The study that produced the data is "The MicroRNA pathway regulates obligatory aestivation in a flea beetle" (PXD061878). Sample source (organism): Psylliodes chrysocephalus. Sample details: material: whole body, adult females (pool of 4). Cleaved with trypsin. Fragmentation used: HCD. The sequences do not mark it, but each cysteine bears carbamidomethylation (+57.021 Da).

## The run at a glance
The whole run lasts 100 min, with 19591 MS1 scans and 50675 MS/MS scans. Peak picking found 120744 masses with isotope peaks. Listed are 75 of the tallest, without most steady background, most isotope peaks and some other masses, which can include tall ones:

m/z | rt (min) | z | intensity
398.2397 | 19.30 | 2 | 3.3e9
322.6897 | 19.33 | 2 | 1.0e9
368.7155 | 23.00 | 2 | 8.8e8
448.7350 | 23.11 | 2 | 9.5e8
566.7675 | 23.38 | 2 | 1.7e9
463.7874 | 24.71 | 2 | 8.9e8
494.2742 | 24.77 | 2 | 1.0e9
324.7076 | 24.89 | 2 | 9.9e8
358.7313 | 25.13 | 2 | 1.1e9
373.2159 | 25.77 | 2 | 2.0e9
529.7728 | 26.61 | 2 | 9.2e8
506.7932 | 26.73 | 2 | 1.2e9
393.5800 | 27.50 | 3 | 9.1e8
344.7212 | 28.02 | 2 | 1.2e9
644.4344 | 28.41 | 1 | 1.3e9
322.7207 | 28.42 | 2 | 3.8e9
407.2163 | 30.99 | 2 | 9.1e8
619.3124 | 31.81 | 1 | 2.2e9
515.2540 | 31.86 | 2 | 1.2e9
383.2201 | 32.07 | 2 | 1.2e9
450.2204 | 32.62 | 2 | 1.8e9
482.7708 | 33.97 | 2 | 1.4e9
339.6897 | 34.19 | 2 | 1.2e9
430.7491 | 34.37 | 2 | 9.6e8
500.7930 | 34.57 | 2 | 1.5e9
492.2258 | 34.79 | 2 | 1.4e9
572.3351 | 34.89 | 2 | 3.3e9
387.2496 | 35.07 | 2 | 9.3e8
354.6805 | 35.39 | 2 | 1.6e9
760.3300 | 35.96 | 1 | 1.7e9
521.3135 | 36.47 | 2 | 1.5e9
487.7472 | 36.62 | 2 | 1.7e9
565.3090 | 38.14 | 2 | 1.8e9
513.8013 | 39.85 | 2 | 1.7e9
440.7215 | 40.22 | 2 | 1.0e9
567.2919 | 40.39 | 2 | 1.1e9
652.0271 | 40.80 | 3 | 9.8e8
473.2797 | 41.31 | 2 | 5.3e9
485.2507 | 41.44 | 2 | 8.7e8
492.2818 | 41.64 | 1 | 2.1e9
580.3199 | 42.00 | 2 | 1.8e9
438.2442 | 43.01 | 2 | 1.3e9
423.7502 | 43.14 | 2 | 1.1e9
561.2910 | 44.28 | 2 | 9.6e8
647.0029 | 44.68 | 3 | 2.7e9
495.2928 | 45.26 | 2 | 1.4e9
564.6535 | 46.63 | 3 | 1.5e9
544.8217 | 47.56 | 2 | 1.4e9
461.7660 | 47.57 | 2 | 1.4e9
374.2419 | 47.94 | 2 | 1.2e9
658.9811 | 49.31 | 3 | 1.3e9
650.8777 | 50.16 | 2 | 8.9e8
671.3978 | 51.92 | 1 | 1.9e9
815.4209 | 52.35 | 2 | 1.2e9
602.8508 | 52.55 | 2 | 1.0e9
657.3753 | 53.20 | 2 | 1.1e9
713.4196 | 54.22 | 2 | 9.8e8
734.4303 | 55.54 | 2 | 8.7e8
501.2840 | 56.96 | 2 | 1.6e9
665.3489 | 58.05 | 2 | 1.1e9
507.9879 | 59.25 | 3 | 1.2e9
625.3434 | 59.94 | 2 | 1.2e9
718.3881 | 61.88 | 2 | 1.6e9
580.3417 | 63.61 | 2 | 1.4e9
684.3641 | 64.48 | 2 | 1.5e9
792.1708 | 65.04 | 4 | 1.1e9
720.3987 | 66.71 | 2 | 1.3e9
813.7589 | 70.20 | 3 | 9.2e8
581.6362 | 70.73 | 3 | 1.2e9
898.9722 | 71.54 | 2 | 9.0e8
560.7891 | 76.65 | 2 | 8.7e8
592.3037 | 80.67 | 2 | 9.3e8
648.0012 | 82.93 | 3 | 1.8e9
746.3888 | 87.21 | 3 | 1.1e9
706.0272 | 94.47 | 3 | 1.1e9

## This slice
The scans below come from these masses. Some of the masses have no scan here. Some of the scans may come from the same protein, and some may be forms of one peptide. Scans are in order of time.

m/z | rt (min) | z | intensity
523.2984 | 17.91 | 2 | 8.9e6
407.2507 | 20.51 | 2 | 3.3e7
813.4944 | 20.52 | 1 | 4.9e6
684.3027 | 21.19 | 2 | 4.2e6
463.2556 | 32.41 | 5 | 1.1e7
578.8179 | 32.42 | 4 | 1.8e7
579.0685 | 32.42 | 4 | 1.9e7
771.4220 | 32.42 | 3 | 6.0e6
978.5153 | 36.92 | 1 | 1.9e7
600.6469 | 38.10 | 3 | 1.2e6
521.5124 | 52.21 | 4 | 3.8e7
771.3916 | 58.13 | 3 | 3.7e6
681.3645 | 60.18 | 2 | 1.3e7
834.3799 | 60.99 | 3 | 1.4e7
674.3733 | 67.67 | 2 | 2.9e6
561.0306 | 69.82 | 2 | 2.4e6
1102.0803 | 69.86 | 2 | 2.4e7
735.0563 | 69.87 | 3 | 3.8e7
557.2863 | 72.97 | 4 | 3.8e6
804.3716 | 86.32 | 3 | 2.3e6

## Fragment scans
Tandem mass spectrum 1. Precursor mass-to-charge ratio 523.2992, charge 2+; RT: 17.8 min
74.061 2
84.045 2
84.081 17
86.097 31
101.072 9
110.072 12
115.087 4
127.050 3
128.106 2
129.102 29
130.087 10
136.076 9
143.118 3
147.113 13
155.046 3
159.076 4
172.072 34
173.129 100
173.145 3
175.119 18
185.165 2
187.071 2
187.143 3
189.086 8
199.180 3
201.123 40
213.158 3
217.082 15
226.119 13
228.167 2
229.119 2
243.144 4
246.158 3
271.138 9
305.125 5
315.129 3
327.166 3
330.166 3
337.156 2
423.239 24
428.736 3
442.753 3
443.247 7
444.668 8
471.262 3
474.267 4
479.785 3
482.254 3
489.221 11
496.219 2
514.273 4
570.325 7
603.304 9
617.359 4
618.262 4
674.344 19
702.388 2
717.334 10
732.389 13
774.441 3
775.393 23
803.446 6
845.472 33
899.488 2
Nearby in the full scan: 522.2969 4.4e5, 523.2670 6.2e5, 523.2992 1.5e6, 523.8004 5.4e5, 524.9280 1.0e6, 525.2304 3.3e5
First choice: SILDNKVEK [0.75]
Source protein: Heat shock protein 83 (PSYICH_LOCUS6108, A0A9P0GD21), if the peptide is right
Fragment assignments:
E-H2O immonium: 84.05
K-NH3 immonium: 84.08
L/I immonium: 86.10
y1-H2O: 129.10
y1-NH3: 130.09
y1: 147.11
a2: 173.13
b2: 201.12
int. LD: 229.12
int. NK: 243.14
y7^2: 423.24
y8-NH3^2: 471.26
y8^2: 479.79
y5: 617.36
y6: 732.39
y7: 845.47
b8: 899.49

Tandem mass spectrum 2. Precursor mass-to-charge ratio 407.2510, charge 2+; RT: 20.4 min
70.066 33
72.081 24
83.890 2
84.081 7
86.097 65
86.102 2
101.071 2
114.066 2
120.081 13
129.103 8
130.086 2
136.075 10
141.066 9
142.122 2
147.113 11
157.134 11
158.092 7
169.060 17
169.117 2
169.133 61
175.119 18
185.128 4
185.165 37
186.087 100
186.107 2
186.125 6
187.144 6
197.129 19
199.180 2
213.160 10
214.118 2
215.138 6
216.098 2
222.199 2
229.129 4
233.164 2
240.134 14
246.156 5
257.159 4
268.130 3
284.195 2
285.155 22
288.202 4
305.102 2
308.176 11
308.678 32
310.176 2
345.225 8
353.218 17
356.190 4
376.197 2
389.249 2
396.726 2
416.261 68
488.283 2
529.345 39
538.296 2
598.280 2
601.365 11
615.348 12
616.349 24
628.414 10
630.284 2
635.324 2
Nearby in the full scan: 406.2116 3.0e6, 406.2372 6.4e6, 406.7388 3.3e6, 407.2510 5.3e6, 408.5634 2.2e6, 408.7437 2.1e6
First choice: ANVIAVAR [0.99]
Source protein: Ketoreductase domain-containing protein (PSYICH_LOCUS8297, A0A9P0CQE6)
Fragment assignments:
V immonium: 72.08
L/I immonium: 86.10
int. IA-CO: 157.13
a2: 158.09
b2-NH3: 169.06
y1: 175.12
int. IA: 185.13
int. VI-CO: 185.17
b2: 186.09
int. NV-CO: 186.13
int. VI: 213.16
int. NV: 214.12
y2-NH3: 229.13
y2: 246.16
a3: 257.16
b3-NH3: 268.13
int. VIA: 284.20
b3: 285.16
y3: 345.23
y4: 416.26
y5: 529.35
y6: 628.41

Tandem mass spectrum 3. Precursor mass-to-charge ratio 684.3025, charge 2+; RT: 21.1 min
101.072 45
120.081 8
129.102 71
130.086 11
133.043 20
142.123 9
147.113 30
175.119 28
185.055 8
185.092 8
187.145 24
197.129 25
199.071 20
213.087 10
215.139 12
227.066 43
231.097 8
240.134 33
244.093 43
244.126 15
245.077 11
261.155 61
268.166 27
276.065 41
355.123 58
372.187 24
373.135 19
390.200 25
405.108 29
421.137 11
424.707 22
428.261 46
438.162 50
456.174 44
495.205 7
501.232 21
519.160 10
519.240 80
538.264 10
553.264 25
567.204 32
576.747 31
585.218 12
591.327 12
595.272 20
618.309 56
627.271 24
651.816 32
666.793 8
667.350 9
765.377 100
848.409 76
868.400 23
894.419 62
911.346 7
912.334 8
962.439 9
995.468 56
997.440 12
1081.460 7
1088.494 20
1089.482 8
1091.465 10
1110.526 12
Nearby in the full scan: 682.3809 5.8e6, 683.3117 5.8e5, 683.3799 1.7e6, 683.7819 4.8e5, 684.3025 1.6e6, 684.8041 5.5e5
First choice: EDQTEFVEENK [0.99]
Source protein: Heat shock protein 83 (PSYICH_LOCUS6108, A0A9P0GD21)
Fragment assignments:
Q immonium: 101.07
F immonium: 120.08
y1-H2O: 129.10
y1-NH3: 130.09
y1: 147.11
int. TE-H2O: 213.09
b2-H2O: 227.07
int. TE: 231.10
int. DQ: 244.09
y2-NH3: 244.13
b2: 245.08
y2: 261.16
b3-H2O: 355.12
y3-H2O: 372.19
b3: 373.14
y3: 390.20
b4-H2O: 456.17
y4-H2O: 501.23
y4: 519.24
y9-H2O^2: 553.26
b5-H2O: 585.22
y5: 618.31
y6: 765.38
y7: 894.42
y8: 995.47

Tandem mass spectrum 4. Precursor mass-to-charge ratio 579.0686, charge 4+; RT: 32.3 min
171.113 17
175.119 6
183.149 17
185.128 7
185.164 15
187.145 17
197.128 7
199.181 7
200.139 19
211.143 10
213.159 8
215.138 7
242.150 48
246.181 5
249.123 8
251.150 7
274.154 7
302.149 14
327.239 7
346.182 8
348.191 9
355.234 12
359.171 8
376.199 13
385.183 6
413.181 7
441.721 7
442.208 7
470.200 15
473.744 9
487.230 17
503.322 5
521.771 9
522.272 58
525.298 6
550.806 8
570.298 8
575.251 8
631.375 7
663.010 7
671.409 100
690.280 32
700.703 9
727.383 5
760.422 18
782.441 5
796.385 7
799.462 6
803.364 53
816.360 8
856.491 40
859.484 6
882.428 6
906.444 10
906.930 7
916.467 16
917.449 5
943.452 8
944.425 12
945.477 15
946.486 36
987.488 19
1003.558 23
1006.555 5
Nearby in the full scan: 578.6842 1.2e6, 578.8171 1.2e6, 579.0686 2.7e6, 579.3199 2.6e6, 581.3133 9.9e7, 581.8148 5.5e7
First choice: IVLHIKEDQTEFVEENKIK at M+1 [0.80]
Source protein: Heat shock protein 83 (PSYICH_LOCUS6108, A0A9P0GD21), if the peptide is right
Fragment assignments:
a2: 185.16
b2: 213.16
y5: 631.38
y16^3: 663.01
y17^3: 700.70
b12^2: 727.38
y6: 760.42
y13-NH3^2: 796.39
y7: 859.48
y15-H2O^2: 916.47
y8: 1006.56

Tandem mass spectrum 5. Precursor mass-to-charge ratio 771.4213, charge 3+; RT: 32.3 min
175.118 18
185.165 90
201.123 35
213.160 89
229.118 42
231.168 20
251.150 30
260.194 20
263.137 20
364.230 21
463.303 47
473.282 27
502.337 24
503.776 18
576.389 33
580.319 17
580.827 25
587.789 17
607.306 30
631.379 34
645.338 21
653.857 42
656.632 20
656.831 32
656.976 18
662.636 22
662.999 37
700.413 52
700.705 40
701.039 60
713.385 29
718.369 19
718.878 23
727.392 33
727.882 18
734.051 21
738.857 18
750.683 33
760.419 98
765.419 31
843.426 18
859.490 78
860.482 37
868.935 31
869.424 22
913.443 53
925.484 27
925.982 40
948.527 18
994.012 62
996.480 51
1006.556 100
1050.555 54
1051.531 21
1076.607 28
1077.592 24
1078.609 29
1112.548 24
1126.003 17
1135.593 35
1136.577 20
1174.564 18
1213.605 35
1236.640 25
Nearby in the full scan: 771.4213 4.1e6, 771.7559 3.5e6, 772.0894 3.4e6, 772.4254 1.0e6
First choice: IVLHIKEDQTEFVEENKIK [0.99]
Source protein: Heat shock protein 83 (PSYICH_LOCUS6108, A0A9P0GD21)
Fragment assignments:
a2: 185.17
int. VE-CO: 201.12
b2: 213.16
int. VE: 229.12
int. LH: 251.15
y2: 260.19
b4: 463.30
y4: 502.34
y8^2: 503.78
b5: 576.39
b10-H2O^2: 580.32
b10-NH3^2: 580.83
y5: 631.38
b11-NH3^2: 645.34
b11^2: 653.86
y17^3: 700.71
y17^3 iso1: 701.04
b12-H2O^2: 718.37
b12-NH3^2: 718.88
b12^2: 727.39
y6: 760.42
precursor-H2O^3: 765.42
y7: 859.49
y14^2: 868.94
y15^2: 925.48
y15^2 iso1: 925.98
y16^2: 994.01
y8: 1006.56
y17^2: 1050.56
b9: 1076.61
y9: 1135.59
y10: 1236.64

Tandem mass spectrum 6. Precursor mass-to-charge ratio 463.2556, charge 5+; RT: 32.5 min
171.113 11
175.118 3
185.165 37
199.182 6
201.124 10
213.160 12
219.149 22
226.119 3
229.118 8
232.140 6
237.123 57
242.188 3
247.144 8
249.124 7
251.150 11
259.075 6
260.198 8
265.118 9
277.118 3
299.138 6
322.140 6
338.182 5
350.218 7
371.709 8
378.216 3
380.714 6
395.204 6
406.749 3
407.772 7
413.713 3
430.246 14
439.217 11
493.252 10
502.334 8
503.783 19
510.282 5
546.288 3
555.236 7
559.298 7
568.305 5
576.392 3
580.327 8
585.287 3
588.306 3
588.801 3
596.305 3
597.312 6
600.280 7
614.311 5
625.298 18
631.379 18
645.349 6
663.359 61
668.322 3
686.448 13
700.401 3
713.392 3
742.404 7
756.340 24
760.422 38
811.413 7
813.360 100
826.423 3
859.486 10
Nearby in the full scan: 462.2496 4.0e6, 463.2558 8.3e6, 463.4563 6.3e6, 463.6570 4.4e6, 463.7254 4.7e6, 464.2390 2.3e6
The same neutral mass as scan 5, in a different charge state and at about the same time. Recurring here: scan 5's b2, b5, y2, y4, y5, y6, y7 and y8^2.
First choice: IVLHIKEDQTEFVEENKIK [0.99]
Source protein: Heat shock protein 83 (PSYICH_LOCUS6108, A0A9P0GD21)
Fragment assignments:
a2: 185.17
b2: 213.16
y2-H2O: 242.19
y2: 260.20
int. VLH: 350.22
y6-H2O^2: 371.71
y6^2: 380.71
y7^2: 430.25
y4: 502.33
y8^2: 503.78
y9-H2O^2: 559.30
y9^2: 568.31
b5: 576.39
b10-H2O^2: 580.33
y5: 631.38
y6-H2O: 742.40
y6: 760.42
y7: 859.49

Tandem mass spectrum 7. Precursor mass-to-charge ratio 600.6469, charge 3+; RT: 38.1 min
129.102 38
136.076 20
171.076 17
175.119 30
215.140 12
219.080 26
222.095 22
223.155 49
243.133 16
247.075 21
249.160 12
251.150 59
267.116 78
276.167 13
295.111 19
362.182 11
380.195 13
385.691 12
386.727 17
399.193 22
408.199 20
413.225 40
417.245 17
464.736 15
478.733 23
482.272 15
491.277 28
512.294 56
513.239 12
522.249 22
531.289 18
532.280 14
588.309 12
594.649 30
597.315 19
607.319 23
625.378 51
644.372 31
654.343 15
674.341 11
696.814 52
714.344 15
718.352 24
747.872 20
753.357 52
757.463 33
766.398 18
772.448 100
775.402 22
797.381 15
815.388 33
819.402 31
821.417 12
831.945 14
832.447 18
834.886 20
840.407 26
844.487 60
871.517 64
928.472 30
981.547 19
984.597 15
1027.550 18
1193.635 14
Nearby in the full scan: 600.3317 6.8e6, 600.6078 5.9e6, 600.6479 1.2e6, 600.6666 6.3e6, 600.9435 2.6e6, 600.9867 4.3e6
First choice: HLEINPDHSIIENLR [0.90]
Source protein: Heat shock protein 83 (PSYICH_LOCUS6108, A0A9P0GD21)
Fragment assignments:
y1: 175.12
a2: 223.16
b2: 251.15
b3-H2O: 362.18
b3: 380.20
b8^2: 478.73
y8-H2O^2: 482.27
y8^2: 491.28
b9-H2O^2: 513.24
b9^2: 522.25
y4: 531.29
y10-H2O^2: 588.31
precursor-H2O^3: 594.65
y10^2: 597.32
b5: 607.32
y5: 644.37
y11^2: 654.34
b13-H2O^2: 747.87
y6: 757.46
y13-H2O^2: 766.40
y13^2: 775.40
b7: 819.40
y14^2: 831.95
y14^2 iso1: 832.45
y7: 844.49
y8: 981.55
y10: 1193.64

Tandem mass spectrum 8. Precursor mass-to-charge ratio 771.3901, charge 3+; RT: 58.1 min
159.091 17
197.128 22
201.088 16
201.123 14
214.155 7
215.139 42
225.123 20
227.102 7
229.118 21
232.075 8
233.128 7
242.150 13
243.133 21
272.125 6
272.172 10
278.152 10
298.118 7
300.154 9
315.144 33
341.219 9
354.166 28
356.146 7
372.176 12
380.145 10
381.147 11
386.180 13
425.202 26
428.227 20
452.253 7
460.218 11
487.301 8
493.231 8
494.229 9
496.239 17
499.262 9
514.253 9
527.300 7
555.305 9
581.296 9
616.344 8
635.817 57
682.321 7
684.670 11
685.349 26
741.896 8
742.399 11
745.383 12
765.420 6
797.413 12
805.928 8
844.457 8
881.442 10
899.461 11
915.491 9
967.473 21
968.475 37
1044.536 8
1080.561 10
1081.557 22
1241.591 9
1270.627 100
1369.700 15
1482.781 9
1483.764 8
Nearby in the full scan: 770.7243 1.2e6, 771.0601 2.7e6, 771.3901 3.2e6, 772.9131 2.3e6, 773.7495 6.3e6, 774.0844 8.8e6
First choice: no confident match
Part of the spectrum fits: LDACLSDAIETGFK, charge 2, m/z 770.37; its peaks: b2 229.12, b3 300.15, y4 452.25, y5 581.30, y9 967.47, y10 1080.56

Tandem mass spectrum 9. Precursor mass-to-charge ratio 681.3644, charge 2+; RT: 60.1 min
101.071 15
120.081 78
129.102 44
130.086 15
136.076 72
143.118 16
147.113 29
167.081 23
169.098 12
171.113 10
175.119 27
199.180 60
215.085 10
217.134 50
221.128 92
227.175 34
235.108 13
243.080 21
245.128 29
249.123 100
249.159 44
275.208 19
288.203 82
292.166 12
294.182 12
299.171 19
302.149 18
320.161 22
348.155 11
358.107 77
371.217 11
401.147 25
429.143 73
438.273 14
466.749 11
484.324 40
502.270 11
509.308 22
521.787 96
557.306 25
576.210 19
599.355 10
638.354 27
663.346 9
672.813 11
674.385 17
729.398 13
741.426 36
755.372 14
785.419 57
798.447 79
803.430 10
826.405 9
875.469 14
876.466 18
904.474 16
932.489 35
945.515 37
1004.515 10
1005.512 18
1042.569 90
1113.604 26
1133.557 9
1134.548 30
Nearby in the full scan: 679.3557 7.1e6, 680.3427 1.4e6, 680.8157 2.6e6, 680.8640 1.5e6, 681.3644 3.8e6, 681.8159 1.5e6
First choice: TFAPFGPIQDIR [0.99]
Source protein: RRM domain-containing protein (PSYICH_LOCUS11147, A0A9P0GH15)
Fragment assignments:
Q immonium: 101.07
F immonium: 120.08
int. AP: 169.10
y1: 175.12
int. PF-CO: 217.13
a2: 221.13
int. PF: 245.13
b2: 249.12
y2: 288.20
a3: 292.17
b3-H2O: 302.15
b3: 320.16
y6^2: 371.22
y9^2: 521.79
y10^2: 557.31
y6: 741.43
y7: 798.45
y8: 945.52
y9: 1042.57
y10: 1113.60

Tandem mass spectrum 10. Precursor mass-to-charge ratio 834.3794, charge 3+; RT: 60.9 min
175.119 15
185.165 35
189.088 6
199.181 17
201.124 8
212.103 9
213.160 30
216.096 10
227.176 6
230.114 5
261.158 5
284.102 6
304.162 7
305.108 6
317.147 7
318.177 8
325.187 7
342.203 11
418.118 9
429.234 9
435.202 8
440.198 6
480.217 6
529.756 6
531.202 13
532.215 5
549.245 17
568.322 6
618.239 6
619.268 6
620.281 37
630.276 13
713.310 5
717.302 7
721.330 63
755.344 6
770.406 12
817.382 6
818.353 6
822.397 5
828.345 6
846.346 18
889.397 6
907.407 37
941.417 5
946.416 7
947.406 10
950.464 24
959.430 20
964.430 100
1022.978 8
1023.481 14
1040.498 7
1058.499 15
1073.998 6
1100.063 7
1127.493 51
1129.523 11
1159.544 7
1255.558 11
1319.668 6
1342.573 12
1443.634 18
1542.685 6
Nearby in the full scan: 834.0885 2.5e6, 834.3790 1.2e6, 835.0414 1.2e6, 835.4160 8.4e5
First choice: LVESPCCIVTSQYGWTANMER [0.99]
Source protein: Heat shock protein 83 (PSYICH_LOCUS6108, A0A9P0GD21)
Fragment assignments:
y1: 175.12
a2: 185.17
int. TS: 189.09
int. VT: 201.12
b2: 213.16
int. SQ: 216.10
y2: 304.16
int. TSQ: 317.15
b3: 342.20
int. PCC: 418.12
b4: 429.23
y3: 435.20
int. PCCI: 531.20
y4-NH3: 532.22
y4: 549.25
y10-H2O^2: 619.27
y5: 620.28
int. PCCIV: 630.28
y12-H2O^2: 713.31
y6: 721.33
a7: 818.35
b7-H2O: 828.35
b7: 846.35
y7-H2O: 889.40
y7: 907.41
b8-H2O: 941.42
y8-H2O: 946.42
y8-NH3: 947.41
b8: 959.43
y8: 964.43
b9-H2O: 1040.50
b9: 1058.50
y9: 1127.49
b10: 1159.54
y10: 1255.56
y11: 1342.57
y12: 1443.63
y13: 1542.69

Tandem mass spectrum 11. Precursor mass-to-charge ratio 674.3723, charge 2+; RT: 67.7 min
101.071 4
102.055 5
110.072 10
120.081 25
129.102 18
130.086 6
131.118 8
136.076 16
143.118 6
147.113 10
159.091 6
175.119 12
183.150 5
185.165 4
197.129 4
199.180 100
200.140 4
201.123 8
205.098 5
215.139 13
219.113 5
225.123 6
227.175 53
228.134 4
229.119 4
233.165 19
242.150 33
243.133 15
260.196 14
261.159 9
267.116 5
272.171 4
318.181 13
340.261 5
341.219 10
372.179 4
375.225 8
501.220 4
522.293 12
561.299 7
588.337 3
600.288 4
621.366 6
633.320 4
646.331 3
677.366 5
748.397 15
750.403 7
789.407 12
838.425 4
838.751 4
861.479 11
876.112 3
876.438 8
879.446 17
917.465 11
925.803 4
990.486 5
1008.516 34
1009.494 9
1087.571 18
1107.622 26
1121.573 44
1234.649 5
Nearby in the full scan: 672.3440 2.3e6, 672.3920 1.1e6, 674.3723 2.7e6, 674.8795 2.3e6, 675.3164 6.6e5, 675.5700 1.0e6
First choice: LILEEEVFDLK [0.99]
Source protein: Mitotic spindle assembly checkpoint protein MAD1 (PSYICH_LOCUS10147, A0A9P0D0F3)
Fragment assignments:
E immonium: 102.06
F immonium: 120.08
y1-H2O: 129.10
y1-NH3: 130.09
y1: 147.11
a2: 199.18
int. EV-CO: 201.12
int. LE-CO: 215.14
int. LE-H2O: 225.12
b2: 227.18
int. EV: 229.12
int. LE: 243.13
y2: 260.20
b3: 340.26
int. LEE: 372.18
y3: 375.23
int. LEEE: 501.22
y4: 522.29
y5: 621.37
y6: 750.40
y7: 879.45
y8-H2O: 990.49
y9: 1121.57
y10: 1234.65
Likely interfering peptide: IQVFIAEYLPR, charge 2, m/z 674.89; its peaks: y1 175.12, b2 242.15, y2 272.17, b3 341.22, y5 677.37, y6 748.40, y7 861.48, y9 1107.62

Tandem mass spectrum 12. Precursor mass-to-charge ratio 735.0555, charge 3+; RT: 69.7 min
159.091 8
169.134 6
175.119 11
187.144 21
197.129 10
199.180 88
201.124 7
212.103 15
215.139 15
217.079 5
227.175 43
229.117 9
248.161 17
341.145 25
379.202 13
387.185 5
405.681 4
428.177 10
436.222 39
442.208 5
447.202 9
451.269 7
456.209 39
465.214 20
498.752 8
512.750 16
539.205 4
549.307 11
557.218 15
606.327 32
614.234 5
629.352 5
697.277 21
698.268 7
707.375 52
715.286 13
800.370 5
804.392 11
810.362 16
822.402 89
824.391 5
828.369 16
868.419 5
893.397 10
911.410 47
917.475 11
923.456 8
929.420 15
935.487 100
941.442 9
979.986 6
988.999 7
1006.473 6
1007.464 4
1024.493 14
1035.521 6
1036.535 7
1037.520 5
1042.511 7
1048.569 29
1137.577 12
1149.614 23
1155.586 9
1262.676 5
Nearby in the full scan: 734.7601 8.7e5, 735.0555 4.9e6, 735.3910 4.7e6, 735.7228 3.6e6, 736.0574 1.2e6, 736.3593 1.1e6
First choice: IIPNESEGTLTIIDTGIGMTK [0.99]
Source protein: Heat shock protein 83 (PSYICH_LOCUS6108, A0A9P0GD21)
Fragment assignments:
int. TL-CO: 187.14
int. TL-H2O: 197.13
a2: 199.18
int. ID-CO: 201.12
int. PN: 212.10
int. TL: 215.14
b2: 227.18
int. ID: 229.12
y2: 248.16
int. PNE: 341.15
y3: 379.20
int. IDTG: 387.19
int. PNES: 428.18
y4: 436.22
y5: 549.31
int. PNESE: 557.22
y6: 606.33
y7: 707.38
y8-H2O: 804.39
y8: 822.40
y9-H2O: 917.48
y9: 935.49
y19-H2O^2: 979.99
y19^2: 989.00
b10-H2O: 1036.54
b10-NH3: 1037.52
y10: 1048.57
b11-H2O: 1137.58
y11: 1149.61
b11: 1155.59

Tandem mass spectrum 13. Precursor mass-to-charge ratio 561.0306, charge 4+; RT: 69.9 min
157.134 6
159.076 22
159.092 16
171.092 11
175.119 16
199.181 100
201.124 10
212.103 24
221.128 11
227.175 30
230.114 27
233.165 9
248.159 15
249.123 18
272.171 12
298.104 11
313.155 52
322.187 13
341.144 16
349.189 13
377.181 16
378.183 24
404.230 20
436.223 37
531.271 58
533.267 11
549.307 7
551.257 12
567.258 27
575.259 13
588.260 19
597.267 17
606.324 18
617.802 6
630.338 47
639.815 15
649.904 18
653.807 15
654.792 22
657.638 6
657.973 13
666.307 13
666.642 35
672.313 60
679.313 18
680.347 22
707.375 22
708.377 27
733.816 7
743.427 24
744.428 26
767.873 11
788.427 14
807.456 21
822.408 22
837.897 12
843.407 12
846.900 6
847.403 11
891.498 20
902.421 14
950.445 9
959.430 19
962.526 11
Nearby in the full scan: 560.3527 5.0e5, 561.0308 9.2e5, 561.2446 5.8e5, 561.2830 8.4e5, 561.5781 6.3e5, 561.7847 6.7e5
Compared with scan 12, this peptide measures about 37.95 Da heavier. Recurring here: that scan's b2, y2, y4, y5, y6, y7 and y8.
First choice: IIPNESEGTLTIIDTGIGMTK with a calcium ion in place of two protons (+37.947 Da); the site is not settled [0.90]
Source protein: Heat shock protein 83 (PSYICH_LOCUS6108, A0A9P0GD21)
Fragment assignments:
a2: 199.18
b2: 227.18
y2: 248.16
int. PNE: 341.14
y4: 436.22
y5: 549.31
y6: 606.32
y7: 707.38
y8: 822.41
y16^2: 837.90
y17^2: 902.42
y18-H2O^2: 950.45
y18^2: 959.43

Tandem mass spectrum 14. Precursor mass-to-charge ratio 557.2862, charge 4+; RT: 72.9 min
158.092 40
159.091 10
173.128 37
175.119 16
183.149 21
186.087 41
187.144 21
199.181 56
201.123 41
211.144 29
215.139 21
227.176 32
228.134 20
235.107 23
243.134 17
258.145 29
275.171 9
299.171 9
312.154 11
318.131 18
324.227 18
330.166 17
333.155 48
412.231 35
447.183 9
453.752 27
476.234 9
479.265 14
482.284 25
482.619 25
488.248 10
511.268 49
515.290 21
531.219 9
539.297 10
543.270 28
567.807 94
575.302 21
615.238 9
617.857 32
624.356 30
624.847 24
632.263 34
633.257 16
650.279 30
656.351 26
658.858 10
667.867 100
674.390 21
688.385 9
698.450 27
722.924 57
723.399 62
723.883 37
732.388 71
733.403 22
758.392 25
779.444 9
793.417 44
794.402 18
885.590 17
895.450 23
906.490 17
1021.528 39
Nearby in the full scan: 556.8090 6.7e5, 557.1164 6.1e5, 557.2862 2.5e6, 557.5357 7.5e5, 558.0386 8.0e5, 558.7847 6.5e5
First choice: NAFSETLESLIDLHLMHQK [0.99]
Source protein: Mitotic spindle assembly checkpoint protein MAD1 (PSYICH_LOCUS10147, A0A9P0D0F3)
Fragment assignments:
a2: 158.09
int. SL-CO: 173.13
b2: 186.09
int. TL-CO: 187.14
int. LI-CO: 199.18
int. SL: 201.12
int. TL: 215.14
int. LI: 227.18
int. FS: 235.11
int. LE: 243.13
y2-NH3: 258.15
y2: 275.17
int. LES-H2O: 312.15
int. SET: 318.13
int. LES: 330.17
b3: 333.16
y3: 412.23
y7^2: 453.75
int. IDLH: 479.27
y8^2: 511.27
b5-H2O: 531.22
y4: 543.27
y9^2: 567.81
y10^2: 624.36
b6-H2O: 632.26
b6-NH3: 633.26
b6: 650.28
y5: 656.35
y11-H2O^2: 658.86
y11^2: 667.87
y12-NH3^2: 723.88
y12^2: 732.39
y6: 793.42
y15-NH3^2: 895.45
y7: 906.49
y8: 1021.53

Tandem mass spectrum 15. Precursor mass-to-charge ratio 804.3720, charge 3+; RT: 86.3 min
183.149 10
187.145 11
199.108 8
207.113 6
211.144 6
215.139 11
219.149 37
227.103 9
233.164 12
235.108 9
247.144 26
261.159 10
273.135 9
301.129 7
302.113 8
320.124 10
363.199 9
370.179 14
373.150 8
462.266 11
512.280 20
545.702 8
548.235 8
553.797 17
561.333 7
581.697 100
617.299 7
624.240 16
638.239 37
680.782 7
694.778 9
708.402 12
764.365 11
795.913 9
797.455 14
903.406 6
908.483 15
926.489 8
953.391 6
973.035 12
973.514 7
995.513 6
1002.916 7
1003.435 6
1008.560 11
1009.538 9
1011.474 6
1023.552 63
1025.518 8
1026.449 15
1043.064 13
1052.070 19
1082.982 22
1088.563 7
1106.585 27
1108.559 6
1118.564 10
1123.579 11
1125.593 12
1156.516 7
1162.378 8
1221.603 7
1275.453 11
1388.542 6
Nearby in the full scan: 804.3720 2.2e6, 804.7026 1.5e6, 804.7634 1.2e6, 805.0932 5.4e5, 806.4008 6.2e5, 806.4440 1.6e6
First choice: VFIMDNCEDLIPEYLNFIK and a calcium ion in place of two protons (+37.947 Da), position not fixed by the fragments [0.90]
Source protein: Heat shock protein 83 (PSYICH_LOCUS6108, A0A9P0GD21)
Fragment assignments:
a2: 219.15
b2: 247.14
y4^2: 261.16
y8^2: 512.28
int. PEYLNF: 764.37
y6: 797.46
y14^2: 903.41
y7-H2O: 908.48
y7: 926.49
y8: 1023.55
y16^2: 1026.45
y17^2: 1082.98
y18^2: 1156.52
b9: 1162.38
b10: 1275.45
b11: 1388.54

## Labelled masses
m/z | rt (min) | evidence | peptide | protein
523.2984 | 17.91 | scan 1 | SILDNKVEK (uncertain) | Heat shock protein 83 (A0A9P0GD21), if the peptide is right
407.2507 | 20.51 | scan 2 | ANVIAVAR | Ketoreductase domain-containing protein (A0A9P0CQE6)
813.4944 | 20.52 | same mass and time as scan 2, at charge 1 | ANVIAVAR | Ketoreductase domain-containing protein (A0A9P0CQE6)
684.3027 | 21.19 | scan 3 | EDQTEFVEENK | Heat shock protein 83 (A0A9P0GD21)
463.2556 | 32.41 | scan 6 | IVLHIKEDQTEFVEENKIK | Heat shock protein 83 (A0A9P0GD21)
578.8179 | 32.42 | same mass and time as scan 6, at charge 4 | IVLHIKEDQTEFVEENKIK | Heat shock protein 83 (A0A9P0GD21)
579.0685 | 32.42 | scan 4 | IVLHIKEDQTEFVEENKIK at M+1 (uncertain) | Heat shock protein 83 (A0A9P0GD21), if the peptide is right
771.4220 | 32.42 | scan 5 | IVLHIKEDQTEFVEENKIK | Heat shock protein 83 (A0A9P0GD21)
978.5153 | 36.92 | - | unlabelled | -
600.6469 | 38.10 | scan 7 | HLEINPDHSIIENLR | Heat shock protein 83 (A0A9P0GD21)
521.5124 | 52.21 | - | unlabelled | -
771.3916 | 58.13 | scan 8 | unlabelled | -
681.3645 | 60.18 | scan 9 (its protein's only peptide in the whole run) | TFAPFGPIQDIR | RRM domain-containing protein (A0A9P0GH15) (rests on one peptide)
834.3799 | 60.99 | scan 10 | LVESPCCIVTSQYGWTANMER | Heat shock protein 83 (A0A9P0GD21)
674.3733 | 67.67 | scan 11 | LILEEEVFDLK | Mitotic spindle assembly checkpoint protein MAD1 (A0A9P0D0F3)
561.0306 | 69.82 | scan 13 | IIPNESEGTLTIIDTGIGMTK with a calcium ion in place of two protons (+37.947 Da) (unlocalised) | Heat shock protein 83 (A0A9P0GD21)
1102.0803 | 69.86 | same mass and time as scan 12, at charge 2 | IIPNESEGTLTIIDTGIGMTK | Heat shock protein 83 (A0A9P0GD21)
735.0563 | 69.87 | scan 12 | IIPNESEGTLTIIDTGIGMTK | Heat shock protein 83 (A0A9P0GD21)
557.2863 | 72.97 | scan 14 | NAFSETLESLIDLHLMHQK | Mitotic spindle assembly checkpoint protein MAD1 (A0A9P0D0F3)
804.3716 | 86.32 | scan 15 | VFIMDNCEDLIPEYLNFIK with a calcium ion in place of two protons (+37.947 Da) (unlocalised) | Heat shock protein 83 (A0A9P0GD21)

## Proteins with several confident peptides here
- Scans 3, 5, 6, 7, 10, 12, 13 and 15: 6 peptides of Heat shock protein 83 (PSYICH_LOCUS6108, A0A9P0GD21). These scans cover residues 73-93, 179-197, 355-373, 579-599 and 620-634 of its 719 residues. Scans 1 and 4 may belong here too.
- Scans 11 and 14: 2 peptides of Mitotic spindle assembly checkpoint protein MAD1 (PSYICH_LOCUS10147, A0A9P0D0F3). These scans cover residues 301-311 and 688-706 of its 729 residues.